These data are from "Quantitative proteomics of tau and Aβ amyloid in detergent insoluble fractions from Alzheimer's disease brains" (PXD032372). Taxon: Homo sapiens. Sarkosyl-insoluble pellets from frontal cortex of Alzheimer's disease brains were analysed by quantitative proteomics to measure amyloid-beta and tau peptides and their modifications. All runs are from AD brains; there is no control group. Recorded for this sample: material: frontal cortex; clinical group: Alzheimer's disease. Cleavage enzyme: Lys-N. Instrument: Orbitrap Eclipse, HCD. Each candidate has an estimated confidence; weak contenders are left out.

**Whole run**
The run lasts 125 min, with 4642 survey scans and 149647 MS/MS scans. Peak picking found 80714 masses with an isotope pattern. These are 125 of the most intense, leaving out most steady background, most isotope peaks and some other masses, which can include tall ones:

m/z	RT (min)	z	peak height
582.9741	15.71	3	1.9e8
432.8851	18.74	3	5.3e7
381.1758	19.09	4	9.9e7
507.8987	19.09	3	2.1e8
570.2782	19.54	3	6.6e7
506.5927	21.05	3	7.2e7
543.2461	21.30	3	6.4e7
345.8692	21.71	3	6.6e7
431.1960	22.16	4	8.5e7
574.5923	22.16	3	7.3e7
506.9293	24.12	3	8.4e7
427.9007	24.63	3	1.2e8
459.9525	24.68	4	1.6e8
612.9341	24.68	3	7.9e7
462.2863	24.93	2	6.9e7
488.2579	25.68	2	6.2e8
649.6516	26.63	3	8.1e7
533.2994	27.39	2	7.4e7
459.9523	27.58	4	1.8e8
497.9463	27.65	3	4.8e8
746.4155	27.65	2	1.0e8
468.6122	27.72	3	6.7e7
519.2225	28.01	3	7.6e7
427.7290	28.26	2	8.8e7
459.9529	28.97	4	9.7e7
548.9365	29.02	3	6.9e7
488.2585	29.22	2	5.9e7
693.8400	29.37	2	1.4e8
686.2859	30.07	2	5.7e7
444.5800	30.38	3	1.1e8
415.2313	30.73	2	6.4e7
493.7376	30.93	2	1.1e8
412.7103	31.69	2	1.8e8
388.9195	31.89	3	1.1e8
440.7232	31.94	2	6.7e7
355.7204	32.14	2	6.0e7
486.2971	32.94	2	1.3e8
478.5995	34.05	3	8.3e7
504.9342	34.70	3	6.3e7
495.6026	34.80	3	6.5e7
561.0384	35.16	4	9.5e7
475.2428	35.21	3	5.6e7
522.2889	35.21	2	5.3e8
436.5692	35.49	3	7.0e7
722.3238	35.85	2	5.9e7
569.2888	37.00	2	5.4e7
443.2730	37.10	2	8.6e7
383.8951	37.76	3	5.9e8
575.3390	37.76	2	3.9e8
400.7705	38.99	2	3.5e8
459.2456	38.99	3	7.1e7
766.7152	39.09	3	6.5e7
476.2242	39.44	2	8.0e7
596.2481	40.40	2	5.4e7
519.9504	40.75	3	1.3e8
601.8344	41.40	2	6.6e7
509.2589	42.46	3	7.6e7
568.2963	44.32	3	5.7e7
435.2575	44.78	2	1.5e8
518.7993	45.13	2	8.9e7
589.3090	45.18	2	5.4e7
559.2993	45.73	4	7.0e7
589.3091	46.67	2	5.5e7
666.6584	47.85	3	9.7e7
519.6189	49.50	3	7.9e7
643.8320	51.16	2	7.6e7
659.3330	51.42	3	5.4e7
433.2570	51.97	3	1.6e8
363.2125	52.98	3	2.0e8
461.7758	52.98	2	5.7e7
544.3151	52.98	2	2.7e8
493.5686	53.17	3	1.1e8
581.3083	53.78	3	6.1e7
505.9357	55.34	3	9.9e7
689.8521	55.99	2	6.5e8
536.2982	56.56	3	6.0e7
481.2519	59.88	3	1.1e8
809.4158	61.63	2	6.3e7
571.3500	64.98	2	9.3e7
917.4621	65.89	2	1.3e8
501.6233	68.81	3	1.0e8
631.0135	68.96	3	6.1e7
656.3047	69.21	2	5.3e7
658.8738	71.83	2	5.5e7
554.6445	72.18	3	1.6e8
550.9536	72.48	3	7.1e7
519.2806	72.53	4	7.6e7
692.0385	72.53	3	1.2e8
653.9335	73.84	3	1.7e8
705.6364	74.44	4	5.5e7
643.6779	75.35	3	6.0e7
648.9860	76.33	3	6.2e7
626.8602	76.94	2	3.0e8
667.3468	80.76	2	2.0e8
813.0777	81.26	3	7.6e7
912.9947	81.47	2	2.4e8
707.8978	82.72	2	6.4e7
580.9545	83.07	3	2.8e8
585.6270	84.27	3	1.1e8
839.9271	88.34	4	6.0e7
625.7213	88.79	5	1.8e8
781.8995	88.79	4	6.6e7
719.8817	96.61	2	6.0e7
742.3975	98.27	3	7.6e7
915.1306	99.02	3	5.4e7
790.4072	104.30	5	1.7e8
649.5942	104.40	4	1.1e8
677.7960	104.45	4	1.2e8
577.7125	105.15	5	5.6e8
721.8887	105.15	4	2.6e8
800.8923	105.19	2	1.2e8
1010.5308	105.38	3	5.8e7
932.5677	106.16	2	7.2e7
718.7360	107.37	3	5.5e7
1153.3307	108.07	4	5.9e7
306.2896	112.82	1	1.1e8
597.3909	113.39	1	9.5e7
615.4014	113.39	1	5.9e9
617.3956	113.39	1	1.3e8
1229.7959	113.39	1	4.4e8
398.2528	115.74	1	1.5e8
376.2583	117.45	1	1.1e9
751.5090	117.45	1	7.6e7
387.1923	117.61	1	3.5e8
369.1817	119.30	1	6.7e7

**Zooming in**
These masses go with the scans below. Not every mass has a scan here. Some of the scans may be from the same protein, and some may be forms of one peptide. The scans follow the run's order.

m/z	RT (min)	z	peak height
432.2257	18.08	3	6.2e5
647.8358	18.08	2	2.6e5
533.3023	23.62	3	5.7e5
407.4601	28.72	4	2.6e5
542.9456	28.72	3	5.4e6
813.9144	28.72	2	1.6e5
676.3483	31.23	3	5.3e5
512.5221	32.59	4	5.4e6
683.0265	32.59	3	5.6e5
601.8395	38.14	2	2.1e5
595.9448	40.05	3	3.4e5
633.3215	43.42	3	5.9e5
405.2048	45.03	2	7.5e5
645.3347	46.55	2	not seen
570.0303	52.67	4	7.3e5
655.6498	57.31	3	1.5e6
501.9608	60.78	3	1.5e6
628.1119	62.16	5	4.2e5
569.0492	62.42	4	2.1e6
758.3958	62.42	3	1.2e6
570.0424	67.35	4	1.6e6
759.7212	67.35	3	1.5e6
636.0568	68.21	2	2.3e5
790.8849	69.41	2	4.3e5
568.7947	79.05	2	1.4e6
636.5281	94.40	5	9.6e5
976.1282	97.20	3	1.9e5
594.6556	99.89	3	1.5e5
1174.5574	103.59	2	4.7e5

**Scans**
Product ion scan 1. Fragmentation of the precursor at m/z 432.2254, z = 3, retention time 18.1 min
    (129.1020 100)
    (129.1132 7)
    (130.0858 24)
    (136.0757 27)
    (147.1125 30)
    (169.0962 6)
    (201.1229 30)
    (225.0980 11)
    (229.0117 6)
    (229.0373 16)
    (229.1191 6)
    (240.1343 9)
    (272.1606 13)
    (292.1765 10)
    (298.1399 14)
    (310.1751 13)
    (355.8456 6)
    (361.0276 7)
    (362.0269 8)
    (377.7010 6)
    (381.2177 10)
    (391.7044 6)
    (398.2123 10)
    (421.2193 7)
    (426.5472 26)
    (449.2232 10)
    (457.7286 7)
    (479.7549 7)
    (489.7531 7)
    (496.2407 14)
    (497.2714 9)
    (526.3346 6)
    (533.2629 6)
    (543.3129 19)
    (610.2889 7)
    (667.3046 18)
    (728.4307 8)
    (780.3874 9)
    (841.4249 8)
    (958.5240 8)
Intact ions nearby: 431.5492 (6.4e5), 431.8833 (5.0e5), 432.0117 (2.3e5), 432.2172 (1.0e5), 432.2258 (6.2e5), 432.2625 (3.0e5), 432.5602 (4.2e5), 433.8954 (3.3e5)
Ranked matches:
1. KEKELGNDAYK, probability 99%
Annotated peaks:
    (129.1020 100) (y1-H2O)
    (129.1132 7) (?)
    (130.0858 24) (y1-NH3)
    (136.0757 27) (imm(Y))
    (147.1125 30) (y1)
    (169.0962 6) (?)
    (201.1229 30) (?)
    (225.0980 11) (?)
    (229.0117 6) (?)
    (229.0373 16) (?)
    (229.1191 6) (?)
    (240.1343 9) (b2-H2O)
    (272.1606 13) (?)
    (292.1765 10) (?)
    (298.1399 14) (?)
    (310.1751 13) (y2)
    (355.8456 6) (?)
    (361.0276 7) (?)
    (362.0269 8) (?)
    (377.7010 6) (?)
    (381.2177 10) (y3)
    (391.7044 6) (b7-NH3++)
    (398.2123 10) (?)
    (421.2193 7) (?)
    (426.5472 26) (prec-NH3+++)
    (449.2232 10) (b8-NH3++)
    (457.7286 7) (b8++)
    (479.7549 7) (?)
    (489.7531 7) (?)
    (496.2407 14) (y4)
    (497.2714 9) (b4-H2O)
    (526.3346 6) (?)
    (533.2629 6) (?)
    (543.3129 19) (?)
    (610.2889 7) (y5)
    (667.3046 18) (y6)
    (728.4307 8) (?)
    (780.3874 9) (y7)
    (841.4249 8) (?)
    (958.5240 8) (?)

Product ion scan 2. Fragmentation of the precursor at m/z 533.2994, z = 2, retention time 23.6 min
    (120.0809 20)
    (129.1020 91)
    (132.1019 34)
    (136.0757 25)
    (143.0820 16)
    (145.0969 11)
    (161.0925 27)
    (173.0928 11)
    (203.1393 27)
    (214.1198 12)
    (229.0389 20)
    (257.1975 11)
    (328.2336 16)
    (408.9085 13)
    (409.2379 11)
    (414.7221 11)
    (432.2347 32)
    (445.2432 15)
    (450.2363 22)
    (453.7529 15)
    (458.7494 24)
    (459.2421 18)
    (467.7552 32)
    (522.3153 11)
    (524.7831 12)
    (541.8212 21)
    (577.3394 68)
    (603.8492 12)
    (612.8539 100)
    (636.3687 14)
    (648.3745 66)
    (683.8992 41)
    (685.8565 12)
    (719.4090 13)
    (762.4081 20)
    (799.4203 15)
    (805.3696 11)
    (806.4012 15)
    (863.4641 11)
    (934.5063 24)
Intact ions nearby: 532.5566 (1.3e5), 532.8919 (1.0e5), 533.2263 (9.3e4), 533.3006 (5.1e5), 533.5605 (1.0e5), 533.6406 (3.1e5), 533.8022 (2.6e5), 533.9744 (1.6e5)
Ranked matches:
1. KKKDFDTAL, probability 95%
Annotated peaks:
    (120.0809 20) (imm(F))
    (129.1020 91) (?)
    (132.1019 34) (y1)
    (136.0757 25) (?)
    (143.0820 16) (?)
    (145.0969 11) (?)
    (161.0925 27) (?)
    (173.0928 11) (?)
    (203.1393 27) (y2)
    (214.1198 12) (?)
    (229.0389 20) (?)
    (257.1975 11) (b2)
    (328.2336 16) (?)
    (408.9085 13) (?)
    (409.2379 11) (?)
    (414.7221 11) (?)
    (432.2347 32) (b7++)
    (445.2432 15) (?)
    (450.2363 22) (?)
    (453.7529 15) (?)
    (458.7494 24) (b8-H2O++)
    (459.2421 18) (b8-NH3++)
    (467.7552 32) (b8++)
    (522.3153 11) (?)
    (524.7831 12) (prec-NH3++)
    (541.8212 21) (?)
    (577.3394 68) (?)
    (603.8492 12) (?)
    (612.8539 100) (?)
    (636.3687 14) (?)
    (648.3745 66) (?)
    (683.8992 41) (?)
    (685.8565 12) (?)
    (719.4090 13) (?)
    (762.4081 20) (b6)
    (799.4203 15) (?)
    (805.3696 11) (?)
    (806.4012 15) (?)
    (863.4641 11) (b7)
    (934.5063 24) (b8)

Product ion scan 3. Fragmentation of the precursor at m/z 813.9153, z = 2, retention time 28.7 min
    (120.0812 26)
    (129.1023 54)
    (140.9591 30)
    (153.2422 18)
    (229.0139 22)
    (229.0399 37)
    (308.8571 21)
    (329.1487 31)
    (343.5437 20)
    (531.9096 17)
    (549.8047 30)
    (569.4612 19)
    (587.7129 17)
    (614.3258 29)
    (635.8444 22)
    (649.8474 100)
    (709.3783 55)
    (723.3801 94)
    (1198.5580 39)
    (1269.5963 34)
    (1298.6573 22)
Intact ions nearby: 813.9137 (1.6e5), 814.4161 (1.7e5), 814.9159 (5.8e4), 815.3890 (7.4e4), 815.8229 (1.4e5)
Ranked matches:
1. KTKANNRVADEAFY, probability 90%
Annotated peaks:
    (120.0812 26) (imm(F))
    (129.1023 54) (?)
    (140.9591 30) (?)
    (153.2422 18) (?)
    (229.0139 22) (?)
    (229.0399 37) (?)
    (308.8571 21) (?)
    (329.1487 31) (y2)
    (343.5437 20) (?)
    (531.9096 17) (?)
    (549.8047 30) (b10++)
    (569.4612 19) (?)
    (587.7129 17) (?)
    (614.3258 29) (b11++)
    (635.8444 22) (?)
    (649.8474 100) (b12++)
    (709.3783 55) (?)
    (723.3801 94) (b13++)
    (1198.5580 39) (y10)
    (1269.5963 34) (y11)
    (1298.6573 22) (b12)

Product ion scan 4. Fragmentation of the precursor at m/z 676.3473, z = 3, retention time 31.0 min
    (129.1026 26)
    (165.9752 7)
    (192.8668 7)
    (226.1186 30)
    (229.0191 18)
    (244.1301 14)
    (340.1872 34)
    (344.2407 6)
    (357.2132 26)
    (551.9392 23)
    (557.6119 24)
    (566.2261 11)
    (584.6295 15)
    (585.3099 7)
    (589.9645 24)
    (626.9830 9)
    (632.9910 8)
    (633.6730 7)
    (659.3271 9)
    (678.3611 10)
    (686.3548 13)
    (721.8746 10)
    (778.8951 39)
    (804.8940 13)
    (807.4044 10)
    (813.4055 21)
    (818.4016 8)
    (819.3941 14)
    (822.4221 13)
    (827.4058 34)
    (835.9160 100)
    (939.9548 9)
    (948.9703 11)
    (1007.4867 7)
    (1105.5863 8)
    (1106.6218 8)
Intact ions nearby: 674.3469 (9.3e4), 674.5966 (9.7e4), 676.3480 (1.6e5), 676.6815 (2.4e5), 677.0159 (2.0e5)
Ranked matches:
1. KRTYEEGLKHEANNPQL, probability 90%
Annotated peaks:
    (129.1026 26) (?)
    (165.9752 7) (?)
    (192.8668 7) (?)
    (226.1186 30) (int. PQ)
    (229.0191 18) (?)
    (244.1301 14) (?)
    (340.1872 34) (y3-NH3)
    (344.2407 6) (?)
    (357.2132 26) (y3)
    (551.9392 23) (?)
    (557.6119 24) (?)
    (566.2261 11) (?)
    (584.6295 15) (?)
    (585.3099 7) (?)
    (589.9645 24) (?)
    (626.9830 9) (?)
    (632.9910 8) (?)
    (633.6730 7) (?)
    (659.3271 9) (?)
    (678.3611 10) (b5)
    (686.3548 13) (b11++)
    (721.8746 10) (b12++)
    (778.8951 39) (b13++)
    (804.8940 13) (?)
    (807.4044 10) (b6)
    (813.4055 21) (?)
    (818.4016 8) (?)
    (819.3941 14) (?)
    (822.4221 13) (?)
    (827.4058 34) (b14-NH3++)
    (835.9160 100) (b14++)
    (939.9548 9) (b16-NH3++)
    (948.9703 11) (?)
    (1007.4867 7) (?)
    (1105.5863 8) (?)
    (1106.6218 8) (?)

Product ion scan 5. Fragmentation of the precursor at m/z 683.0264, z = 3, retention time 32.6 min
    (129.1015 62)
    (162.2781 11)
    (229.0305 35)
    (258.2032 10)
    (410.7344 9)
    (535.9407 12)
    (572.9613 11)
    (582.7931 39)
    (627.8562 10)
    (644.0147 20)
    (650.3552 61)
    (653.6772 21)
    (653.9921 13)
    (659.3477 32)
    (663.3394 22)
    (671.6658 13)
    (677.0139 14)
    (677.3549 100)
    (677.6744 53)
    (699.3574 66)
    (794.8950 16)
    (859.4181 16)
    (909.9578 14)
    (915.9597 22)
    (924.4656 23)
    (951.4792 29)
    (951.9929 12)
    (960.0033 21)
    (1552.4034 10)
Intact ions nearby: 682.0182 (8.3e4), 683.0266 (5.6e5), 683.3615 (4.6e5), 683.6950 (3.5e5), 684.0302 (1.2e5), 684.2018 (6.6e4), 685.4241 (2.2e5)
Ranked matches:
1. KAIEVGRENREDYRQIA, probability 90%
Annotated peaks:
    (129.1015 62) (?)
    (162.2781 11) (?)
    (229.0305 35) (?)
    (258.2032 10) (?)
    (410.7344 9) (?)
    (535.9407 12) (?)
    (572.9613 11) (?)
    (582.7931 39) (y9++)
    (627.8562 10) (?)
    (644.0147 20) (?)
    (650.3552 61) (y5)
    (653.6772 21) (?)
    (653.9921 13) (?)
    (659.3477 32) (?)
    (663.3394 22) (?)
    (671.6658 13) (?)
    (677.0139 14) (prec-H2O+++)
    (677.3549 100) (prec-NH3+++)
    (677.6744 53) (?)
    (699.3574 66) (b12++)
    (794.8950 16) (y13-NH3++)
    (859.4181 16) (y14-NH3++)
    (909.9578 14) (?)
    (915.9597 22) (y15-NH3++)
    (924.4656 23) (y15++)
    (951.4792 29) (y16-NH3++)
    (951.9929 12) (?)
    (960.0033 21) (y16++)
    (1552.4034 10) (?)

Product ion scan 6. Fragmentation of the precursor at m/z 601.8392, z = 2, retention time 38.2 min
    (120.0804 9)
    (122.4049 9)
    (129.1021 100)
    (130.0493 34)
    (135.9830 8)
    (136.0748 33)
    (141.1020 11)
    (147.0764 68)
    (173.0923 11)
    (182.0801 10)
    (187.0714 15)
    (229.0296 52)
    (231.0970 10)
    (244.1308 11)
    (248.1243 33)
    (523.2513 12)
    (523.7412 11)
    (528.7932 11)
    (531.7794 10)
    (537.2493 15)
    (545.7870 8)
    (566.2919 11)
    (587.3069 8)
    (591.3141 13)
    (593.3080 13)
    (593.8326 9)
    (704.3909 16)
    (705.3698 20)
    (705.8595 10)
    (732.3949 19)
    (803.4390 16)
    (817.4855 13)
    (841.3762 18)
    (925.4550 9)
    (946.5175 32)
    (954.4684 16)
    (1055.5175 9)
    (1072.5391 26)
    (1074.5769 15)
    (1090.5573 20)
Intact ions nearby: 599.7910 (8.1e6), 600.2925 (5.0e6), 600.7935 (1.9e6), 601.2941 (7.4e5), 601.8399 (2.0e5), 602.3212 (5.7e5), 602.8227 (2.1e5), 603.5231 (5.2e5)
Ranked matches:
1. KQELIESISR, probability 90%
Annotated peaks:
    (120.0804 9) (?)
    (122.4049 9) (?)
    (129.1021 100) (?)
    (130.0493 34) (?)
    (135.9830 8) (?)
    (136.0748 33) (?)
    (141.1020 11) (?)
    (147.0764 68) (?)
    (173.0923 11) (?)
    (182.0801 10) (?)
    (187.0714 15) (?)
    (229.0296 52) (?)
    (231.0970 10) (?)
    (244.1308 11) (?)
    (248.1243 33) (?)
    (523.2513 12) (?)
    (523.7412 11) (?)
    (528.7932 11) (y9-H2O++)
    (531.7794 10) (?)
    (537.2493 15) (?)
    (545.7870 8) (?)
    (566.2919 11) (?)
    (587.3069 8) (?)
    (591.3141 13) (y5)
    (593.3080 13) (?)
    (593.8326 9) (?)
    (704.3909 16) (y6)
    (705.3698 20) (?)
    (705.8595 10) (?)
    (732.3949 19) (?)
    (803.4390 16) (?)
    (817.4855 13) (y7)
    (841.3762 18) (?)
    (925.4550 9) (?)
    (946.5175 32) (y8)
    (954.4684 16) (?)
    (1055.5175 9) (?)
    (1072.5391 26) (?)
    (1074.5769 15) (y9)
    (1090.5573 20) (?)

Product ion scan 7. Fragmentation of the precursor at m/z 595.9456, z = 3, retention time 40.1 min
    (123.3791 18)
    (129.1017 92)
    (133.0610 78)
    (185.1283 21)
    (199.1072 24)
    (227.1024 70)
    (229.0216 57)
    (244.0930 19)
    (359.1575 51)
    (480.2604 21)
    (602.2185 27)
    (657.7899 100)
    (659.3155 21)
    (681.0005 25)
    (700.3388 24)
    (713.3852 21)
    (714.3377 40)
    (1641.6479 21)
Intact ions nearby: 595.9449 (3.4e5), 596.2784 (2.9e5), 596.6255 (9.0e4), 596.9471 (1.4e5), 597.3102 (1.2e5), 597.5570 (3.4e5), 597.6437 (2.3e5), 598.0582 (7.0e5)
Ranked matches:
1. KETKPEPMEEDLPEN, probability 90%
Annotated peaks:
    (123.3791 18) (?)
    (129.1017 92) (?)
    (133.0610 78) (y1)
    (185.1283 21) (?)
    (199.1072 24) (int. PE-CO)
    (227.1024 70) (int. PE)
    (229.0216 57) (?)
    (244.0930 19) (y2-H2O)
    (359.1575 51) (y3)
    (480.2604 21) (?)
    (602.2185 27) (?)
    (657.7899 100) (b11++)
    (659.3155 21) (?)
    (681.0005 25) (?)
    (700.3388 24) (?)
    (713.3852 21) (b6)
    (714.3377 40) (b12++)
    (1641.6479 21) (?)

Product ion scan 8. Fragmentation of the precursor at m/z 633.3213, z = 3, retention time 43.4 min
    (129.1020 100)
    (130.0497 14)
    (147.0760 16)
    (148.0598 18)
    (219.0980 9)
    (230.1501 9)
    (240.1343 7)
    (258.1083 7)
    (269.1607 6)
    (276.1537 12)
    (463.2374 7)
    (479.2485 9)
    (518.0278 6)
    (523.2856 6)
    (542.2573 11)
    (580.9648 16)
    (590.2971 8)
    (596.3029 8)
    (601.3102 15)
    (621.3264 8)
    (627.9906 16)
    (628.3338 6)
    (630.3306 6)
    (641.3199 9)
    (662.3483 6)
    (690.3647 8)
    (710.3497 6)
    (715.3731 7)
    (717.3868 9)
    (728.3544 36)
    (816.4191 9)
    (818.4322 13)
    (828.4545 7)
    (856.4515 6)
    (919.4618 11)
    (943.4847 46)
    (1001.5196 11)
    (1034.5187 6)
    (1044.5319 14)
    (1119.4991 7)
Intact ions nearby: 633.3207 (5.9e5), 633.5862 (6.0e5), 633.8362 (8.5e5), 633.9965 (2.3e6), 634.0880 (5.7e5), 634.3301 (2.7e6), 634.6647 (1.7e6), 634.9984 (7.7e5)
Ranked matches:
1. KQLYETTDTTTRLQAE, probability 90%
Annotated peaks:
    (129.1020 100) (?)
    (130.0497 14) (y1-H2O)
    (147.0760 16) (?)
    (148.0598 18) (y1)
    (219.0980 9) (y2)
    (230.1501 9) (?)
    (240.1343 7) (b2-NH3)
    (258.1083 7) (?)
    (269.1607 6) (?)
    (276.1537 12) (?)
    (463.2374 7) (?)
    (479.2485 9) (?)
    (518.0278 6) (?)
    (523.2856 6) (?)
    (542.2573 11) (?)
    (580.9648 16) (?)
    (590.2971 8) (?)
    (596.3029 8) (?)
    (601.3102 15) (?)
    (621.3264 8) (?)
    (627.9906 16) (?)
    (628.3338 6) (?)
    (630.3306 6) (?)
    (641.3199 9) (?)
    (662.3483 6) (b5)
    (690.3647 8) (?)
    (710.3497 6) (?)
    (715.3731 7) (?)
    (717.3868 9) (y6)
    (728.3544 36) (?)
    (816.4191 9) (?)
    (818.4322 13) (y7)
    (828.4545 7) (?)
    (856.4515 6) (?)
    (919.4618 11) (?)
    (943.4847 46) (?)
    (1001.5196 11) (?)
    (1034.5187 6) (?)
    (1044.5319 14) (?)
    (1119.4991 7) (?)

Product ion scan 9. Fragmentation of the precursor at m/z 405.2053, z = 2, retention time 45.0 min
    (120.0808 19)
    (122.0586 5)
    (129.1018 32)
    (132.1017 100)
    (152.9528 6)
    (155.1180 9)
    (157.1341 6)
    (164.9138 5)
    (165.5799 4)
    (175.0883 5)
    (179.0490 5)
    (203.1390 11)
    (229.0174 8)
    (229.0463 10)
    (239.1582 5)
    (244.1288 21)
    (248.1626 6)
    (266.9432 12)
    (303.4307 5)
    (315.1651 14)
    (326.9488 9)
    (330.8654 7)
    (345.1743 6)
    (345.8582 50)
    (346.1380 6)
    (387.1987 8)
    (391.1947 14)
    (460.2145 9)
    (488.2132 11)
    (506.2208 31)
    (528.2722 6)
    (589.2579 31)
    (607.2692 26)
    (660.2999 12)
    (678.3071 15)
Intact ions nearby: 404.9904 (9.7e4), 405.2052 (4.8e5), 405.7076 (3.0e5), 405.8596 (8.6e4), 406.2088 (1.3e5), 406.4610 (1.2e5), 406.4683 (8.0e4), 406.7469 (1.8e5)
Against scan 2, this peptide measures about 256.19 Da lighter. Shared peaks include scan 2's y1 and y2. Moved by the same mass: scan 2's b6 to 506.22 (b4 here), b7 to 607.27 (b5 here), b8 to 678.31 (b6 here).
Ranked matches:
1. KDFDTAL, probability 99%
Annotated peaks:
    (120.0808 19) (imm(F))
    (122.0586 5) (?)
    (129.1018 32) (?)
    (132.1017 100) (y1)
    (152.9528 6) (?)
    (155.1180 9) (?)
    (157.1341 6) (?)
    (164.9138 5) (?)
    (165.5799 4) (?)
    (175.0883 5) (?)
    (179.0490 5) (?)
    (203.1390 11) (y2)
    (229.0174 8) (?)
    (229.0463 10) (?)
    (239.1582 5) (?)
    (244.1288 21) (b2)
    (248.1626 6) (?)
    (266.9432 12) (?)
    (303.4307 5) (?)
    (315.1651 14) (?)
    (326.9488 9) (?)
    (330.8654 7) (?)
    (345.1743 6) (?)
    (345.8582 50) (?)
    (346.1380 6) (?)
    (387.1987 8) (?)
    (391.1947 14) (b3)
    (460.2145 9) (?)
    (488.2132 11) (b4-H2O)
    (506.2208 31) (b4)
    (528.2722 6) (?)
    (589.2579 31) (b5-H2O)
    (607.2692 26) (b5)
    (660.2999 12) (b6-H2O)
    (678.3071 15) (b6)

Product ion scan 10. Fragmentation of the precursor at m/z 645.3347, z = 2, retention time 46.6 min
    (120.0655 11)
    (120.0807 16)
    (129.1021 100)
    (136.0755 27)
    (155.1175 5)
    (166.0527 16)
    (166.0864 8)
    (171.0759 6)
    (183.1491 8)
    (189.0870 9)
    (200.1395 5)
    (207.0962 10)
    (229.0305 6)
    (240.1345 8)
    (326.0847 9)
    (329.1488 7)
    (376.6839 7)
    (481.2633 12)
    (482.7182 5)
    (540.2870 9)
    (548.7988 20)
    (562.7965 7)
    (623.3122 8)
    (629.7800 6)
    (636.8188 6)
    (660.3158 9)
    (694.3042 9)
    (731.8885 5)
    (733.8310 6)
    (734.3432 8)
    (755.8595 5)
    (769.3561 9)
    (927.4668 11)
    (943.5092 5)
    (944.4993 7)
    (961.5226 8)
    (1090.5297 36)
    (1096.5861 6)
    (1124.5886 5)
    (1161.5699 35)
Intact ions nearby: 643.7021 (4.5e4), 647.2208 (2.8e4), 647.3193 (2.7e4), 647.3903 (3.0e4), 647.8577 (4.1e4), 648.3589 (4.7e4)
Ranked matches:
1. KAYARIGNSYF, probability 99%
Annotated peaks:
    (120.0655 11) (?)
    (120.0807 16) (imm(F))
    (129.1021 100) (?)
    (136.0755 27) (imm(Y))
    (155.1175 5) (?)
    (166.0527 16) (?)
    (166.0864 8) (y1)
    (171.0759 6) (?)
    (183.1491 8) (?)
    (189.0870 9) (?)
    (200.1395 5) (b2)
    (207.0962 10) (?)
    (229.0305 6) (?)
    (240.1345 8) (?)
    (326.0847 9) (?)
    (329.1488 7) (y2)
    (376.6839 7) (?)
    (481.2633 12) (b9++)
    (482.7182 5) (?)
    (540.2870 9) (?)
    (548.7988 20) (?)
    (562.7965 7) (b10++)
    (623.3122 8) (?)
    (629.7800 6) (?)
    (636.8188 6) (prec-NH3++)
    (660.3158 9) (?)
    (694.3042 9) (?)
    (731.8885 5) (?)
    (733.8310 6) (?)
    (734.3432 8) (?)
    (755.8595 5) (?)
    (769.3561 9) (?)
    (927.4668 11) (y8)
    (943.5092 5) (b9-H2O)
    (944.4993 7) (b9-NH3)
    (961.5226 8) (b9)
    (1090.5297 36) (y9)
    (1096.5861 6) (a10)
    (1124.5886 5) (b10)
    (1161.5699 35) (y10)

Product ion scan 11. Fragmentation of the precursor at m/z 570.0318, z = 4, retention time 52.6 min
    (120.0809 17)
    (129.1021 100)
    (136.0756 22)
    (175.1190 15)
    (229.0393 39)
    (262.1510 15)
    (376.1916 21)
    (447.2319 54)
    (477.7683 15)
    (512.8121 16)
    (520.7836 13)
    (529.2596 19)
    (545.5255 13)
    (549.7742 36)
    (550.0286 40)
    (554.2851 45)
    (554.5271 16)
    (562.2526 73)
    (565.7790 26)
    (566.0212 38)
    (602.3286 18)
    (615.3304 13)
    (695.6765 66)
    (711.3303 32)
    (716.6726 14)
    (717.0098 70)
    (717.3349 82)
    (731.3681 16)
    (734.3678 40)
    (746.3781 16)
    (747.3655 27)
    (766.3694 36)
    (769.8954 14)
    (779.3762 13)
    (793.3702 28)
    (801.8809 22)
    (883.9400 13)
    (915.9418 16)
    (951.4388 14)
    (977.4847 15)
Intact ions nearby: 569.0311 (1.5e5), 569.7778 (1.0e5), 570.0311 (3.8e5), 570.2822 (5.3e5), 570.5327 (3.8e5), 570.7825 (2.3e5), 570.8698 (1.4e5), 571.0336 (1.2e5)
Ranked matches:
1. KWREEQM[Oxidation]ERLEALDANSR, probability 90%
Annotated peaks:
    (120.0809 17) (?)
    (129.1021 100) (?)
    (136.0756 22) (?)
    (175.1190 15) (y1)
    (229.0393 39) (?)
    (262.1510 15) (y2)
    (376.1916 21) (y3)
    (447.2319 54) (y4)
    (477.7683 15) (?)
    (512.8121 16) (?)
    (520.7836 13) (?)
    (529.2596 19) (?)
    (545.5255 13) (?)
    (549.7742 36) (?)
    (550.0286 40) (?)
    (554.2851 45) (?)
    (554.5271 16) (?)
    (562.2526 73) (y5)
    (565.7790 26) (prec-NH3++++)
    (566.0212 38) (?)
    (602.3286 18) (?)
    (615.3304 13) (?)
    (695.6765 66) (?)
    (711.3303 32) (?)
    (716.6726 14) (?)
    (717.0098 70) (y17+++)
    (717.3349 82) (?)
    (731.3681 16) (?)
    (734.3678 40) (?)
    (746.3781 16) (y7)
    (747.3655 27) (?)
    (766.3694 36) (b11++)
    (769.8954 14) (?)
    (779.3762 13) (?)
    (793.3702 28) (b12-NH3++)
    (801.8809 22) (b12++)
    (883.9400 13) (?)
    (915.9418 16) (b14++)
    (951.4388 14) (?)
    (977.4847 15) (?)

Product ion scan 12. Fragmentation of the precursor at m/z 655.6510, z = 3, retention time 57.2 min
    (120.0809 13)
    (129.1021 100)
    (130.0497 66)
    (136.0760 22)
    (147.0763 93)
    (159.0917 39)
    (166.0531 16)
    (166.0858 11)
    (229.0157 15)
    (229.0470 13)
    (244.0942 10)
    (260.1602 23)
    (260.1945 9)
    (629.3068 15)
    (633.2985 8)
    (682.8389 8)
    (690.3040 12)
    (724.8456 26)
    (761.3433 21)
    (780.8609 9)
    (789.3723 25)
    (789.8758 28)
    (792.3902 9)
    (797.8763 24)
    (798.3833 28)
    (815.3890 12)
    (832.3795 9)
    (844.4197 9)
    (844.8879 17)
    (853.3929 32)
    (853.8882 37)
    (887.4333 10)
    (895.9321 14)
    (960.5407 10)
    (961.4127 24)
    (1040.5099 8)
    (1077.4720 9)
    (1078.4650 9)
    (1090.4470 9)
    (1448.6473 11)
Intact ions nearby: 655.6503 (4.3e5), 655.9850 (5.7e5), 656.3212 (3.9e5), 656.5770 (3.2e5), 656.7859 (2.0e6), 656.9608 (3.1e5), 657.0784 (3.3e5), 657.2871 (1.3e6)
Ranked matches:
1. KELEEWYARQDEQLQ, probability 90%
Annotated peaks:
    (120.0809 13) (?)
    (129.1021 100) (?)
    (130.0497 66) (y1-NH3)
    (136.0760 22) (imm(Y))
    (147.0763 93) (y1)
    (159.0917 39) (imm(W))
    (166.0531 16) (?)
    (166.0858 11) (?)
    (229.0157 15) (?)
    (229.0470 13) (?)
    (244.0942 10) (int. QD)
    (260.1602 23) (y2)
    (260.1945 9) (?)
    (629.3068 15) (b5)
    (633.2985 8) (?)
    (682.8389 8) (?)
    (690.3040 12) (?)
    (724.8456 26) (b11++)
    (761.3433 21) (?)
    (780.8609 9) (b12-NH3++)
    (789.3723 25) (b12++)
    (789.8758 28) (b12++ 13C)
    (792.3902 9) (?)
    (797.8763 24) (?)
    (798.3833 28) (?)
    (815.3890 12) (b6)
    (832.3795 9) (?)
    (844.4197 9) (?)
    (844.8879 17) (b13-NH3++)
    (853.3929 32) (b13++)
    (853.8882 37) (b13++ 13C)
    (887.4333 10) (?)
    (895.9321 14) (?)
    (960.5407 10) (?)
    (961.4127 24) (b7-NH3)
    (1040.5099 8) (?)
    (1077.4720 9) (?)
    (1078.4650 9) (?)
    (1090.4470 9) (?)
    (1448.6473 11) (y11-NH3)

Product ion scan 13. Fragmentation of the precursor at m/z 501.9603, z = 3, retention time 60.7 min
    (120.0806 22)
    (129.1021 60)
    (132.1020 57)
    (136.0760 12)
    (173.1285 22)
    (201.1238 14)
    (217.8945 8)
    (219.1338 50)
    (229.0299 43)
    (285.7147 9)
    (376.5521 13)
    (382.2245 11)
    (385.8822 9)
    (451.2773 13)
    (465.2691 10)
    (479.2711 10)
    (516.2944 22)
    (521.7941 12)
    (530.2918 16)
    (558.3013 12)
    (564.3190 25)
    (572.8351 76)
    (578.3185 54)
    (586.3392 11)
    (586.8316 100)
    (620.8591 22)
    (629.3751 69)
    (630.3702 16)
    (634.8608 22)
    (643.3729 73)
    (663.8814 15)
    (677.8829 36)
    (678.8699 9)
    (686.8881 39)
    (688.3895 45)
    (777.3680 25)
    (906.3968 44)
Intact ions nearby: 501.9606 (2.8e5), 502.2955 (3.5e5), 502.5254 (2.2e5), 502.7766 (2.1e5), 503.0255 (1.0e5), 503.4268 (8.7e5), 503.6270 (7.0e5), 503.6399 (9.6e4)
Ranked matches:
1. KDVSRMRSVLISL, probability 98%
Annotated peaks:
    (120.0806 22) (?)
    (129.1021 60) (?)
    (132.1020 57) (y1)
    (136.0760 12) (?)
    (173.1285 22) (?)
    (201.1238 14) (y2-H2O)
    (217.8945 8) (?)
    (219.1338 50) (y2)
    (229.0299 43) (?)
    (285.7147 9) (?)
    (376.5521 13) (?)
    (382.2245 11) (?)
    (385.8822 9) (?)
    (451.2773 13) (?)
    (465.2691 10) (?)
    (479.2711 10) (?)
    (516.2944 22) (?)
    (521.7941 12) (?)
    (530.2918 16) (b9++)
    (558.3013 12) (?)
    (564.3190 25) (?)
    (572.8351 76) (?)
    (578.3185 54) (b10-NH3++)
    (586.3392 11) (?)
    (586.8316 100) (b10++)
    (620.8591 22) (?)
    (629.3751 69) (?)
    (630.3702 16) (?)
    (634.8608 22) (b11-NH3++)
    (643.3729 73) (b11++)
    (663.8814 15) (?)
    (677.8829 36) (b12-H2O++)
    (678.8699 9) (?)
    (686.8881 39) (b12++)
    (688.3895 45) (y12++)
    (777.3680 25) (?)
    (906.3968 44) (?)

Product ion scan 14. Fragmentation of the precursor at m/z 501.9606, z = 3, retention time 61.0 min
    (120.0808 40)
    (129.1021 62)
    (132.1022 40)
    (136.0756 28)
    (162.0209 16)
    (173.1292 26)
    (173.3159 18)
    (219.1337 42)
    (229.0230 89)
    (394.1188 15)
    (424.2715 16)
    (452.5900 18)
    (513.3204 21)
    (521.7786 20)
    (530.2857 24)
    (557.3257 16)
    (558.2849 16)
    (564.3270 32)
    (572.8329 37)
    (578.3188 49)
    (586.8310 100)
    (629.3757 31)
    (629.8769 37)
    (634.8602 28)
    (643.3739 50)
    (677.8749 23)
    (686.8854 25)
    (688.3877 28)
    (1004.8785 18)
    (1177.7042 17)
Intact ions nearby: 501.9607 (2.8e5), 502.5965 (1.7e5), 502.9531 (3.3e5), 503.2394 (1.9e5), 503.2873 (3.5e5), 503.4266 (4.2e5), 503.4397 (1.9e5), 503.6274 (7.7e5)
Same precursor as scan 13 and at about the same time. Shared peaks include scan 13's b9++, b10++, b11++, b12++, y1, y2 and y12++.
Ranked matches:
1. KDVSRMRSVLISL, probability 90%
Annotated peaks:
    (120.0808 40) (?)
    (129.1021 62) (?)
    (132.1022 40) (y1)
    (136.0756 28) (?)
    (162.0209 16) (?)
    (173.1292 26) (?)
    (173.3159 18) (?)
    (219.1337 42) (y2)
    (229.0230 89) (?)
    (394.1188 15) (?)
    (424.2715 16) (?)
    (452.5900 18) (?)
    (513.3204 21) (?)
    (521.7786 20) (b9-NH3++)
    (530.2857 24) (b9++)
    (557.3257 16) (?)
    (558.2849 16) (?)
    (564.3270 32) (?)
    (572.8329 37) (y10-NH3++)
    (578.3188 49) (b10-NH3++)
    (586.8310 100) (b10++)
    (629.3757 31) (?)
    (629.8769 37) (?)
    (634.8602 28) (b11-NH3++)
    (643.3739 50) (b11++)
    (677.8749 23) (?)
    (686.8854 25) (b12++)
    (688.3877 28) (y12++)
    (1004.8785 18) (?)
    (1177.7042 17) (?)

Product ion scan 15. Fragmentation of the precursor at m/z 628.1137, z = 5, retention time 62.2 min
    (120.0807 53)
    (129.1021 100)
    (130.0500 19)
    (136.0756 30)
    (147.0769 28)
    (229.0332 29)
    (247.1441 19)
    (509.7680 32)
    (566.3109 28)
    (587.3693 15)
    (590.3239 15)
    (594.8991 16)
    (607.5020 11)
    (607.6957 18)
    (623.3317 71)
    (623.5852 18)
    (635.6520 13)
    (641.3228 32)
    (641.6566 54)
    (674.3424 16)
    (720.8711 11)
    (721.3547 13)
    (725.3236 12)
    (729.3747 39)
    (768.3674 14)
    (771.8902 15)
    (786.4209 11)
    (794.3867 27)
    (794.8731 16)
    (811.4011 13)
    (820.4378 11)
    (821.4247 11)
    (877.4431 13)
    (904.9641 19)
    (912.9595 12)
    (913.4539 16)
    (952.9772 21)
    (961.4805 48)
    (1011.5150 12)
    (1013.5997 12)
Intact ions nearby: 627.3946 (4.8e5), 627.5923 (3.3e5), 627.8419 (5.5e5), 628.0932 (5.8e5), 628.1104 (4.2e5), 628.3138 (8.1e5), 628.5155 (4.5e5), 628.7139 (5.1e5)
Ranked matches:
1. KEQERLAYINPDLALEEKNKGNEC[Carbamidomethyl]FQ, probability 60%
2. something else, probability 40%
Annotated peaks:
    (120.0807 53) (imm(F))
    (129.1021 100) (?)
    (130.0500 19) (y1-NH3)
    (136.0756 30) (imm(Y))
    (147.0769 28) (y1)
    (229.0332 29) (?)
    (247.1441 19) (?)
    (509.7680 32) (b8++)
    (566.3109 28) (b9++)
    (587.3693 15) (?)
    (590.3239 15) (?)
    (594.8991 16) (?)
    (607.5020 11) (?)
    (607.6957 18) (?)
    (623.3317 71) (b10++)
    (623.5852 18) (?)
    (635.6520 13) (?)
    (641.3228 32) (?)
    (641.6566 54) (?)
    (674.3424 16) (?)
    (720.8711 11) (b12-NH3++)
    (721.3547 13) (?)
    (725.3236 12) (?)
    (729.3747 39) (b12++)
    (768.3674 14) (?)
    (771.8902 15) (?)
    (786.4209 11) (?)
    (794.3867 27) (?)
    (794.8731 16) (?)
    (811.4011 13) (?)
    (820.4378 11) (?)
    (821.4247 11) (b14++)
    (877.4431 13) (?)
    (904.9641 19) (?)
    (912.9595 12) (?)
    (913.4539 16) (?)
    (952.9772 21) (?)
    (961.4805 48) (?)
    (1011.5150 12) (?)
    (1013.5997 12) (?)

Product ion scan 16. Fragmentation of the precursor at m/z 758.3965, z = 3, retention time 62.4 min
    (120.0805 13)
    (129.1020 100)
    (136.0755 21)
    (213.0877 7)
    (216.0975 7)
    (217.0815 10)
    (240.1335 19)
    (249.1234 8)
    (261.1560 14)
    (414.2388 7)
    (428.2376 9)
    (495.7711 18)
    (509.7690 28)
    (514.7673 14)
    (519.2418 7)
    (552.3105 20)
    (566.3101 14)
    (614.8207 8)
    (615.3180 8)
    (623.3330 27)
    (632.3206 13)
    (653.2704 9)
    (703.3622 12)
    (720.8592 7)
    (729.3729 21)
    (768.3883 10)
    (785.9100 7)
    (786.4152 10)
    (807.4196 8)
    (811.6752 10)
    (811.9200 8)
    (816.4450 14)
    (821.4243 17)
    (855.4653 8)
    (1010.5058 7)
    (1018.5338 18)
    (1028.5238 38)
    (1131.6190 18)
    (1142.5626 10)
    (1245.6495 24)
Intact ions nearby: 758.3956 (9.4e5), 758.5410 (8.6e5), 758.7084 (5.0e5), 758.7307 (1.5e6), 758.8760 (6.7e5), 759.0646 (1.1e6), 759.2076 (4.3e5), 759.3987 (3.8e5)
Ranked matches:
1. KEQERLAYINPDLALEEKN, probability 99%
Annotated peaks:
    (120.0805 13) (?)
    (129.1020 100) (?)
    (136.0755 21) (imm(Y))
    (213.0877 7) (int. PD)
    (216.0975 7) (?)
    (217.0815 10) (?)
    (240.1335 19) (b2-H2O)
    (249.1234 8) (b4-H2O++)
    (261.1560 14) (y2)
    (414.2388 7) (?)
    (428.2376 9) (b7++)
    (495.7711 18) (?)
    (509.7690 28) (b8++)
    (514.7673 14) (y9++)
    (519.2418 7) (y4)
    (552.3105 20) (?)
    (566.3101 14) (b9++)
    (614.8207 8) (b10-NH3++)
    (615.3180 8) (b10-NH3++ 13C)
    (623.3330 27) (b10++)
    (632.3206 13) (y5)
    (653.2704 9) (?)
    (703.3622 12) (y6)
    (720.8592 7) (b12-NH3++)
    (729.3729 21) (b12++)
    (768.3883 10) (?)
    (785.9100 7) (b13++)
    (786.4152 10) (b13++ 13C)
    (807.4196 8) (?)
    (811.6752 10) (?)
    (811.9200 8) (?)
    (816.4450 14) (y7)
    (821.4243 17) (b14++)
    (855.4653 8) (b7)
    (1010.5058 7) (y9-H2O)
    (1018.5338 18) (b8)
    (1028.5238 38) (y9)
    (1131.6190 18) (b9)
    (1142.5626 10) (y10)
    (1245.6495 24) (b10)

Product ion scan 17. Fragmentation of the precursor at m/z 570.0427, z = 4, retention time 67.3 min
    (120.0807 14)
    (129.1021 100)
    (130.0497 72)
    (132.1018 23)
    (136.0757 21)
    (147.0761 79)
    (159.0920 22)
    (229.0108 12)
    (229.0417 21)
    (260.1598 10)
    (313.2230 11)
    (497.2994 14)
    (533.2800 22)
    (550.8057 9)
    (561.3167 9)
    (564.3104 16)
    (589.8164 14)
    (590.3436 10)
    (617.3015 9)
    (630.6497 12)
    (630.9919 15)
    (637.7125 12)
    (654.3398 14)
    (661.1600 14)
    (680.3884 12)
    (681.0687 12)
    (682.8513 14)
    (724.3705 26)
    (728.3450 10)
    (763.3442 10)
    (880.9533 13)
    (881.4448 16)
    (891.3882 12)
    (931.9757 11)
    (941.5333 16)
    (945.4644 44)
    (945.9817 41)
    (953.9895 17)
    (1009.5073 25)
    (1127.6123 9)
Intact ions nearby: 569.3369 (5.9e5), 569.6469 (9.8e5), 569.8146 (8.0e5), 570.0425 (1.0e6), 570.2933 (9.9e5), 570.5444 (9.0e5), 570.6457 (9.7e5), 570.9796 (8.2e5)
Relative to scan 12, this peptide measures about 312.21 Da heavier. Shared peaks include scan 12's y1 and y2. Moved by the same mass, divided by the ion's charge: that scan's b5 to 941.53 (b8 here), b6 to 1127.61 (b9 here), b11++ to 880.95 (b14++ here), b12++ to 945.46 (b15++ here), b13++ to 1009.51 (b16++ here).
Ranked matches:
1. KAIKELEEWYARQDEQLQ, probability 90%
Annotated peaks:
    (120.0807 14) (?)
    (129.1021 100) (?)
    (130.0497 72) (y1-NH3)
    (132.1018 23) (?)
    (136.0757 21) (imm(Y))
    (147.0761 79) (y1)
    (159.0920 22) (imm(W))
    (229.0108 12) (?)
    (229.0417 21) (?)
    (260.1598 10) (y2)
    (313.2230 11) (b3)
    (497.2994 14) (?)
    (533.2800 22) (?)
    (550.8057 9) (?)
    (561.3167 9) (?)
    (564.3104 16) (b9++)
    (589.8164 14) (?)
    (590.3436 10) (?)
    (617.3015 9) (?)
    (630.6497 12) (b15+++)
    (630.9919 15) (?)
    (637.7125 12) (?)
    (654.3398 14) (?)
    (661.1600 14) (?)
    (680.3884 12) (?)
    (681.0687 12) (?)
    (682.8513 14) (?)
    (724.3705 26) (?)
    (728.3450 10) (?)
    (763.3442 10) (?)
    (880.9533 13) (b14++)
    (881.4448 16) (?)
    (891.3882 12) (?)
    (931.9757 11) (?)
    (941.5333 16) (b8)
    (945.4644 44) (b15++)
    (945.9817 41) (?)
    (953.9895 17) (?)
    (1009.5073 25) (b16++)
    (1127.6123 9) (b9)

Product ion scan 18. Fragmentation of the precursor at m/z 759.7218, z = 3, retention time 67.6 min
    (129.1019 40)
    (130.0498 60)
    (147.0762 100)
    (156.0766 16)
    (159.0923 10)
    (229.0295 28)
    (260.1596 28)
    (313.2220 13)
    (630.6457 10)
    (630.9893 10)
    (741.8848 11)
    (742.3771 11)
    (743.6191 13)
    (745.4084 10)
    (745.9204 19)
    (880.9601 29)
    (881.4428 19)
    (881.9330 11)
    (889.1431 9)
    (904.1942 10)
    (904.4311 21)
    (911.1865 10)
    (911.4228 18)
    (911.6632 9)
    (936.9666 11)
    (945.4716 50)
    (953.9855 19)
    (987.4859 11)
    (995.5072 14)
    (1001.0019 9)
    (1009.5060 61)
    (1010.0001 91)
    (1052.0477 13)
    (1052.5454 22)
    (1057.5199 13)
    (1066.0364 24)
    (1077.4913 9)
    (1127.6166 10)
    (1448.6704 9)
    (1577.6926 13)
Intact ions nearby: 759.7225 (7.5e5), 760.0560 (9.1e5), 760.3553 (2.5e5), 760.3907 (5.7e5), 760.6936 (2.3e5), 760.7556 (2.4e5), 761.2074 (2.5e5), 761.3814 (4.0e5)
The same neutral mass as scan 17, at another charge and at about the same time. The peaks in common include scan 17's b3, b9, b14++, b15++, b16++, y1 and y2.
Ranked matches:
1. KAIKELEEWYARQDEQLQ, probability 90%
Annotated peaks:
    (129.1019 40) (?)
    (130.0498 60) (y1-NH3)
    (147.0762 100) (y1)
    (156.0766 16) (?)
    (159.0923 10) (imm(W))
    (229.0295 28) (?)
    (260.1596 28) (y2)
    (313.2220 13) (b3)
    (630.6457 10) (?)
    (630.9893 10) (?)
    (741.8848 11) (?)
    (742.3771 11) (?)
    (743.6191 13) (?)
    (745.4084 10) (?)
    (745.9204 19) (?)
    (880.9601 29) (b14++)
    (881.4428 19) (?)
    (881.9330 11) (?)
    (889.1431 9) (?)
    (904.1942 10) (?)
    (904.4311 21) (?)
    (911.1865 10) (?)
    (911.4228 18) (?)
    (911.6632 9) (?)
    (936.9666 11) (b15-NH3++)
    (945.4716 50) (b15++)
    (953.9855 19) (?)
    (987.4859 11) (y8)
    (995.5072 14) (?)
    (1001.0019 9) (b16-NH3++)
    (1009.5060 61) (b16++)
    (1010.0001 91) (b16++ 13C)
    (1052.0477 13) (?)
    (1052.5454 22) (?)
    (1057.5199 13) (b17-NH3++)
    (1066.0364 24) (b17++)
    (1077.4913 9) (?)
    (1127.6166 10) (b9)
    (1448.6704 9) (y11-NH3)
    (1577.6926 13) (y12-NH3)

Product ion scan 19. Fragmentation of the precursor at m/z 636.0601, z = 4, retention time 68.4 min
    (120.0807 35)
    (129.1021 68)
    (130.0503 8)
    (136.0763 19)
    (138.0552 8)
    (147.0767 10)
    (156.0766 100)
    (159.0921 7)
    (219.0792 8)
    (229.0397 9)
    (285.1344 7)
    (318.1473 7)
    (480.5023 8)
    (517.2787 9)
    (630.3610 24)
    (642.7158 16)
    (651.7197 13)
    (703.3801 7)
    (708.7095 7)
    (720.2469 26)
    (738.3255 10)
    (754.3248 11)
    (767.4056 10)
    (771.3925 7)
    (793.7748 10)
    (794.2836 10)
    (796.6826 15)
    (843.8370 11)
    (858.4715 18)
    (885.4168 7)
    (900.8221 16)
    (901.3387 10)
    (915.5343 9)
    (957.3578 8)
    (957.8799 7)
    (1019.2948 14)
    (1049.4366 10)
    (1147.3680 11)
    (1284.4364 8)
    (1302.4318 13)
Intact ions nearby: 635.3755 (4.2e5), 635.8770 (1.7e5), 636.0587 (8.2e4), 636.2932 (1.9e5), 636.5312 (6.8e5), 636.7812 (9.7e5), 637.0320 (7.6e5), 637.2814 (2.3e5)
Ranked matches: no reliable match

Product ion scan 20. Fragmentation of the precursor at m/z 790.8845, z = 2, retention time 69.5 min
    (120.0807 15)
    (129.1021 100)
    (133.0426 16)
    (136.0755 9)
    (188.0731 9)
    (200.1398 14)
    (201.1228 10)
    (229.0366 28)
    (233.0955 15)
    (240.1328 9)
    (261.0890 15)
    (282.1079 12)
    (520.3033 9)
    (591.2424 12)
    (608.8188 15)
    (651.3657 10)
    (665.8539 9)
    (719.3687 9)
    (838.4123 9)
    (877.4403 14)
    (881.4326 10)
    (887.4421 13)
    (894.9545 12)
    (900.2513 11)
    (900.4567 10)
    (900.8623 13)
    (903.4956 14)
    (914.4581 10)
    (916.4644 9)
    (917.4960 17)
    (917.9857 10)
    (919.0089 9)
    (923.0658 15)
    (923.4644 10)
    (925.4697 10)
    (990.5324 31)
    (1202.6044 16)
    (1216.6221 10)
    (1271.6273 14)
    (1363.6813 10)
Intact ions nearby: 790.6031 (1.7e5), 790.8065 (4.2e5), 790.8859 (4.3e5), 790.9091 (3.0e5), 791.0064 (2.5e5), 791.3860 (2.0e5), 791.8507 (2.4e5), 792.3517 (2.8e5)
Ranked matches:
1. KALVEFTNSPDC[Carbamidomethyl]LS, probability 90%
Annotated peaks:
    (120.0807 15) (imm(F))
    (129.1021 100) (?)
    (133.0426 16) (imm(C(cam)))
    (136.0755 9) (?)
    (188.0731 9) (?)
    (200.1398 14) (b2)
    (201.1228 10) (y2-H2O)
    (229.0366 28) (?)
    (233.0955 15) (?)
    (240.1328 9) (?)
    (261.0890 15) (?)
    (282.1079 12) (?)
    (520.3033 9) (?)
    (591.2424 12) (y5)
    (608.8188 15) (?)
    (651.3657 10) (?)
    (665.8539 9) (?)
    (719.3687 9) (?)
    (838.4123 9) (?)
    (877.4403 14) (?)
    (881.4326 10) (?)
    (887.4421 13) (?)
    (894.9545 12) (?)
    (900.2513 11) (?)
    (900.4567 10) (?)
    (900.8623 13) (?)
    (903.4956 14) (b8)
    (914.4581 10) (?)
    (916.4644 9) (?)
    (917.4960 17) (?)
    (917.9857 10) (?)
    (919.0089 9) (?)
    (923.0658 15) (?)
    (923.4644 10) (?)
    (925.4697 10) (?)
    (990.5324 31) (b9)
    (1202.6044 16) (b11)
    (1216.6221 10) (?)
    (1271.6273 14) (?)
    (1363.6813 10) (?)

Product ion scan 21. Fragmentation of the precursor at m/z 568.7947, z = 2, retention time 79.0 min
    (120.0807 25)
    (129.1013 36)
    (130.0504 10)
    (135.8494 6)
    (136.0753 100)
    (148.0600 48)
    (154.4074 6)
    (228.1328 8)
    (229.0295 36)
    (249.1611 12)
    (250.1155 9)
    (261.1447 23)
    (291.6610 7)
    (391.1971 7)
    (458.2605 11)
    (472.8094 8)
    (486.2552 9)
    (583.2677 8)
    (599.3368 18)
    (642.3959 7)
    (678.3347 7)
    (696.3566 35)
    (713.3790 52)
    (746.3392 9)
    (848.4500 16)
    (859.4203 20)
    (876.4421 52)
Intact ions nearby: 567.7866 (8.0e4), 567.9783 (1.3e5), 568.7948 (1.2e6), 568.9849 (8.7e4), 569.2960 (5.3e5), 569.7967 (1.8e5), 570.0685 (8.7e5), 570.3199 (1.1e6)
Ranked matches:
1. KEDILNYLE, probability 99%
Annotated peaks:
    (120.0807 25) (?)
    (129.1013 36) (?)
    (130.0504 10) (y1-H2O)
    (135.8494 6) (?)
    (136.0753 100) (imm(Y))
    (148.0600 48) (y1)
    (154.4074 6) (?)
    (228.1328 8) (int. LN)
    (229.0295 36) (?)
    (249.1611 12) (?)
    (250.1155 9) (?)
    (261.1447 23) (y2)
    (291.6610 7) (b5-NH3++)
    (391.1971 7) (int. LNY)
    (458.2605 11) (a4)
    (472.8094 8) (?)
    (486.2552 9) (b4)
    (583.2677 8) (?)
    (599.3368 18) (b5)
    (642.3959 7) (?)
    (678.3347 7) (?)
    (696.3566 35) (b6-NH3)
    (713.3790 52) (b6)
    (746.3392 9) (?)
    (848.4500 16) (a7)
    (859.4203 20) (b7-NH3)
    (876.4421 52) (b7)

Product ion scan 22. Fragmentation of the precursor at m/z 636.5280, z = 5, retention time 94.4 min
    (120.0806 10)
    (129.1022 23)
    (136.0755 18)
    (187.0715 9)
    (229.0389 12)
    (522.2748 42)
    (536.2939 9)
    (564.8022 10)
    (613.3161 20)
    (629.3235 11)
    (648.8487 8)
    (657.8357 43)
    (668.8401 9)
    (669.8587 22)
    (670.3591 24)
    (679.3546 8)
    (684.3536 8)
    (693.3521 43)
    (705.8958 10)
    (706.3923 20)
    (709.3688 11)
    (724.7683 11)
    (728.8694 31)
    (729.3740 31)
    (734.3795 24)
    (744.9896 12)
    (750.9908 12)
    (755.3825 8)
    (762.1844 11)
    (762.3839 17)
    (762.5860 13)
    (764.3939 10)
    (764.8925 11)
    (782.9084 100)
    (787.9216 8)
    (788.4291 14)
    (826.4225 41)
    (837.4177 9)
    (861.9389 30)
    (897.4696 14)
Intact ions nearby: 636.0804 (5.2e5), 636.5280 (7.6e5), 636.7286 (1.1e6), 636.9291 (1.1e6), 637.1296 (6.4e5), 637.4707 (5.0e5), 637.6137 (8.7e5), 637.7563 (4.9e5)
Ranked matches: unidentified

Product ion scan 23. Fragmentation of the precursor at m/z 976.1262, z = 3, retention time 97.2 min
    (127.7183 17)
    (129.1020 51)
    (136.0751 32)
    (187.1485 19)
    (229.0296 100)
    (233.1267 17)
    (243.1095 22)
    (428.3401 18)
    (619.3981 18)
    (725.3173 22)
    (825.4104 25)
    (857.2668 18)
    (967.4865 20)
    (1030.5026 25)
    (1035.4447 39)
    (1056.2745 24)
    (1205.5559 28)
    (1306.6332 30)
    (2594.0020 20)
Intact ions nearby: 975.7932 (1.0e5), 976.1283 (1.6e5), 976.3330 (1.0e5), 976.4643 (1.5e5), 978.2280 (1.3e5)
Ranked matches:
1. KELDPTNMTYITNQAAVYFEKGDYN picked at isotope +1, probability 90%
Annotated peaks:
    (127.7183 17) (?)
    (129.1020 51) (?)
    (136.0751 32) (imm(Y))
    (187.1485 19) (?)
    (229.0296 100) (?)
    (233.1267 17) (?)
    (243.1095 22) (?)
    (428.3401 18) (?)
    (619.3981 18) (?)
    (725.3173 22) (y6)
    (825.4104 25) (b14++)
    (857.2668 18) (?)
    (967.4865 20) (?)
    (1030.5026 25) (b9)
    (1035.4447 39) (y8)
    (1056.2745 24) (?)
    (1205.5559 28) (y10)
    (1306.6332 30) (b11)
    (2594.0020 20) (?)

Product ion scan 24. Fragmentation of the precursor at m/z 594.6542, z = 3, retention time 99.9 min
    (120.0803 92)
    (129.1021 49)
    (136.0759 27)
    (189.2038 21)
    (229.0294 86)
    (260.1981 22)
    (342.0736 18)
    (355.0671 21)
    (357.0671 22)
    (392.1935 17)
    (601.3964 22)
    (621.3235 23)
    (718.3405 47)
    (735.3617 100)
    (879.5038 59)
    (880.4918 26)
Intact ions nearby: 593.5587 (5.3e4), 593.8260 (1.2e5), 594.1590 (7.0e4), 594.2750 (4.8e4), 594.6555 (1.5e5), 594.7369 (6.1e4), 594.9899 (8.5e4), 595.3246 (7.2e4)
Ranked matches:
1. KSYLENPAFMLLDLK, probability 90%
Annotated peaks:
    (120.0803 92) (imm(F))
    (129.1021 49) (y1-H2O)
    (136.0759 27) (imm(Y))
    (189.2038 21) (?)
    (229.0294 86) (?)
    (260.1981 22) (y2)
    (342.0736 18) (?)
    (355.0671 21) (?)
    (357.0671 22) (?)
    (392.1935 17) (?)
    (601.3964 22) (y5)
    (621.3235 23) (b5)
    (718.3405 47) (b6-NH3)
    (735.3617 100) (b6)
    (879.5038 59) (y7)
    (880.4918 26) (?)

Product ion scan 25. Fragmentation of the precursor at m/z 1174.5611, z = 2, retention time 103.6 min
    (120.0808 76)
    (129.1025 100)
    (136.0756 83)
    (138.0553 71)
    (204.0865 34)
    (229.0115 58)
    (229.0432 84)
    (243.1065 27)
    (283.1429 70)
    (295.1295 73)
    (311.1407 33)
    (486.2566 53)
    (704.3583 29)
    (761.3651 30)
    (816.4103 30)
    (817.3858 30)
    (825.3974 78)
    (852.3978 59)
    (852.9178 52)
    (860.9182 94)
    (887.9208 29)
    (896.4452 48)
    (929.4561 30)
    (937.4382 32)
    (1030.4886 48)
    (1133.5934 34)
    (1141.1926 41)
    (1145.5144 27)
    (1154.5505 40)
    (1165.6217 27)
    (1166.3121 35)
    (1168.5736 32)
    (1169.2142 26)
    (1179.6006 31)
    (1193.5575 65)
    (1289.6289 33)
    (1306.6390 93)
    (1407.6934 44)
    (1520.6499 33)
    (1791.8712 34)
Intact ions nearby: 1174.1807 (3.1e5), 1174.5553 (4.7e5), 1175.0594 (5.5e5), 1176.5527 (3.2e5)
Ranked matches:
1. KELDPTNMTYITNQAAVYFE, probability 99%
Annotated peaks:
    (120.0808 76) (imm(F))
    (129.1025 100) (?)
    (136.0756 83) (imm(Y))
    (138.0553 71) (?)
    (204.0865 34) (?)
    (229.0115 58) (?)
    (229.0432 84) (?)
    (243.1065 27) (?)
    (283.1429 70) (int. YF-CO)
    (295.1295 73) (y2)
    (311.1407 33) (int. YF)
    (486.2566 53) (b4)
    (704.3583 29) (b12++)
    (761.3651 30) (b13++)
    (816.4103 30) (?)
    (817.3858 30) (?)
    (825.3974 78) (b14++)
    (852.3978 59) (b15-NH3++)
    (852.9178 52) (?)
    (860.9182 94) (b15++)
    (887.9208 29) (b16-NH3++)
    (896.4452 48) (b16++)
    (929.4561 30) (b8)
    (937.4382 32) (?)
    (1030.4886 48) (b9)
    (1133.5934 34) (?)
    (1141.1926 41) (?)
    (1145.5144 27) (?)
    (1154.5505 40) (?)
    (1165.6217 27) (?)
    (1166.3121 35) (?)
    (1168.5736 32) (?)
    (1169.2142 26) (?)
    (1179.6006 31) (?)
    (1193.5575 65) (b10)
    (1289.6289 33) (b11-NH3)
    (1306.6390 93) (b11)
    (1407.6934 44) (b12)
    (1520.6499 33) (?)
    (1791.8712 34) (b16)

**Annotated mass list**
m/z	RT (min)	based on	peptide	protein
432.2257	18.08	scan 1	KEKELGNDAYK	STIP1
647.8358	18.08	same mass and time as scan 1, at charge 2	KEKELGNDAYK	STIP1
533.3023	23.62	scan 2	KKKDFDTAL	STIP1
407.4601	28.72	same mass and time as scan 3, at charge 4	KTKANNRVADEAFY	CLTA
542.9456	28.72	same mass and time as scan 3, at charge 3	KTKANNRVADEAFY	CLTA
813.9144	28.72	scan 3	KTKANNRVADEAFY	CLTA
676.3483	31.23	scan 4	KRTYEEGLKHEANNPQL	STIP1
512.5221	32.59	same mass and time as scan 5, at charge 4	KAIEVGRENREDYRQIA	STIP1
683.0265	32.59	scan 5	KAIEVGRENREDYRQIA	STIP1
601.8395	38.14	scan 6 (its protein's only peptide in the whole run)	KQELIESISR	SHROOM2 (rests on one peptide)
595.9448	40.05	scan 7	KETKPEPMEEDLPEN	STIP1
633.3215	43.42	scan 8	KQLYETTDTTTRLQAE	XPO7
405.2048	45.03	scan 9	KDFDTAL	STIP1
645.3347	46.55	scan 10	KAYARIGNSYF	STIP1
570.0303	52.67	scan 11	KWREEQM[Oxidation]ERLEALDANSR	CLTA
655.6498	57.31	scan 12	KELEEWYARQDEQLQ	CLTA
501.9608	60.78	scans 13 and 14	KDVSRMRSVLISL	CLTA
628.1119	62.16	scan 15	KEQERLAYINPDLALEEKNKGNEC[Carbamidomethyl]FQ (uncertain)	STIP1, if the peptide is right
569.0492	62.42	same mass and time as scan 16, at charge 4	KEQERLAYINPDLALEEKN	STIP1
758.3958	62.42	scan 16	KEQERLAYINPDLALEEKN	STIP1
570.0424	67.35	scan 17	KAIKELEEWYARQDEQLQ	CLTA
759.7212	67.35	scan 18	KAIKELEEWYARQDEQLQ	CLTA
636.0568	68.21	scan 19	unlabelled	-
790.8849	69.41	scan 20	KALVEFTNSPDC[Carbamidomethyl]LS	XPO7
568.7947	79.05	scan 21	KEDILNYLE	DBT
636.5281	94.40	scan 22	unlabelled	-
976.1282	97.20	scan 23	KELDPTNMTYITNQAAVYFEKGDYN picked at isotope +1	STIP1
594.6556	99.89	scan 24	KSYLENPAFMLLDLK	DBT
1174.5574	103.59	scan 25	KELDPTNMTYITNQAAVYFE	STIP1

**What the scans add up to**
- Scans 1, 2, 4, 5, 7, 9, 10, 16, 23 and 25: 10 peptides of Stress-induced-phosphoprotein 1 (STIP1, P31948). These scans cover residues 92-108, 207-221, 227-245, 252-276, 284-311 and 347-365 of its 543 residues. Scan 15 may belong here too.
- Scans 3, 11, 12, 13, 14, 17 and 18: 5 peptides of Clathrin light chain A (CLTA, P09496). These scans cover residues 112-129, 138-169 and 229-241 of its 248 residues.
- Scans 8 and 20: 2 peptides of Exportin-7 (XPO7, Q9UIA9). These scans cover residues 16-45 of its 1087 residues.
- Scans 21 and 24: 2 peptides of Lipoamide acyltransferase component of branched-chain alpha-keto acid dehydrogenase complex, mitochondrial (DBT, P11182). These scans cover residues 202-210 and 468-482 of its 482 residues.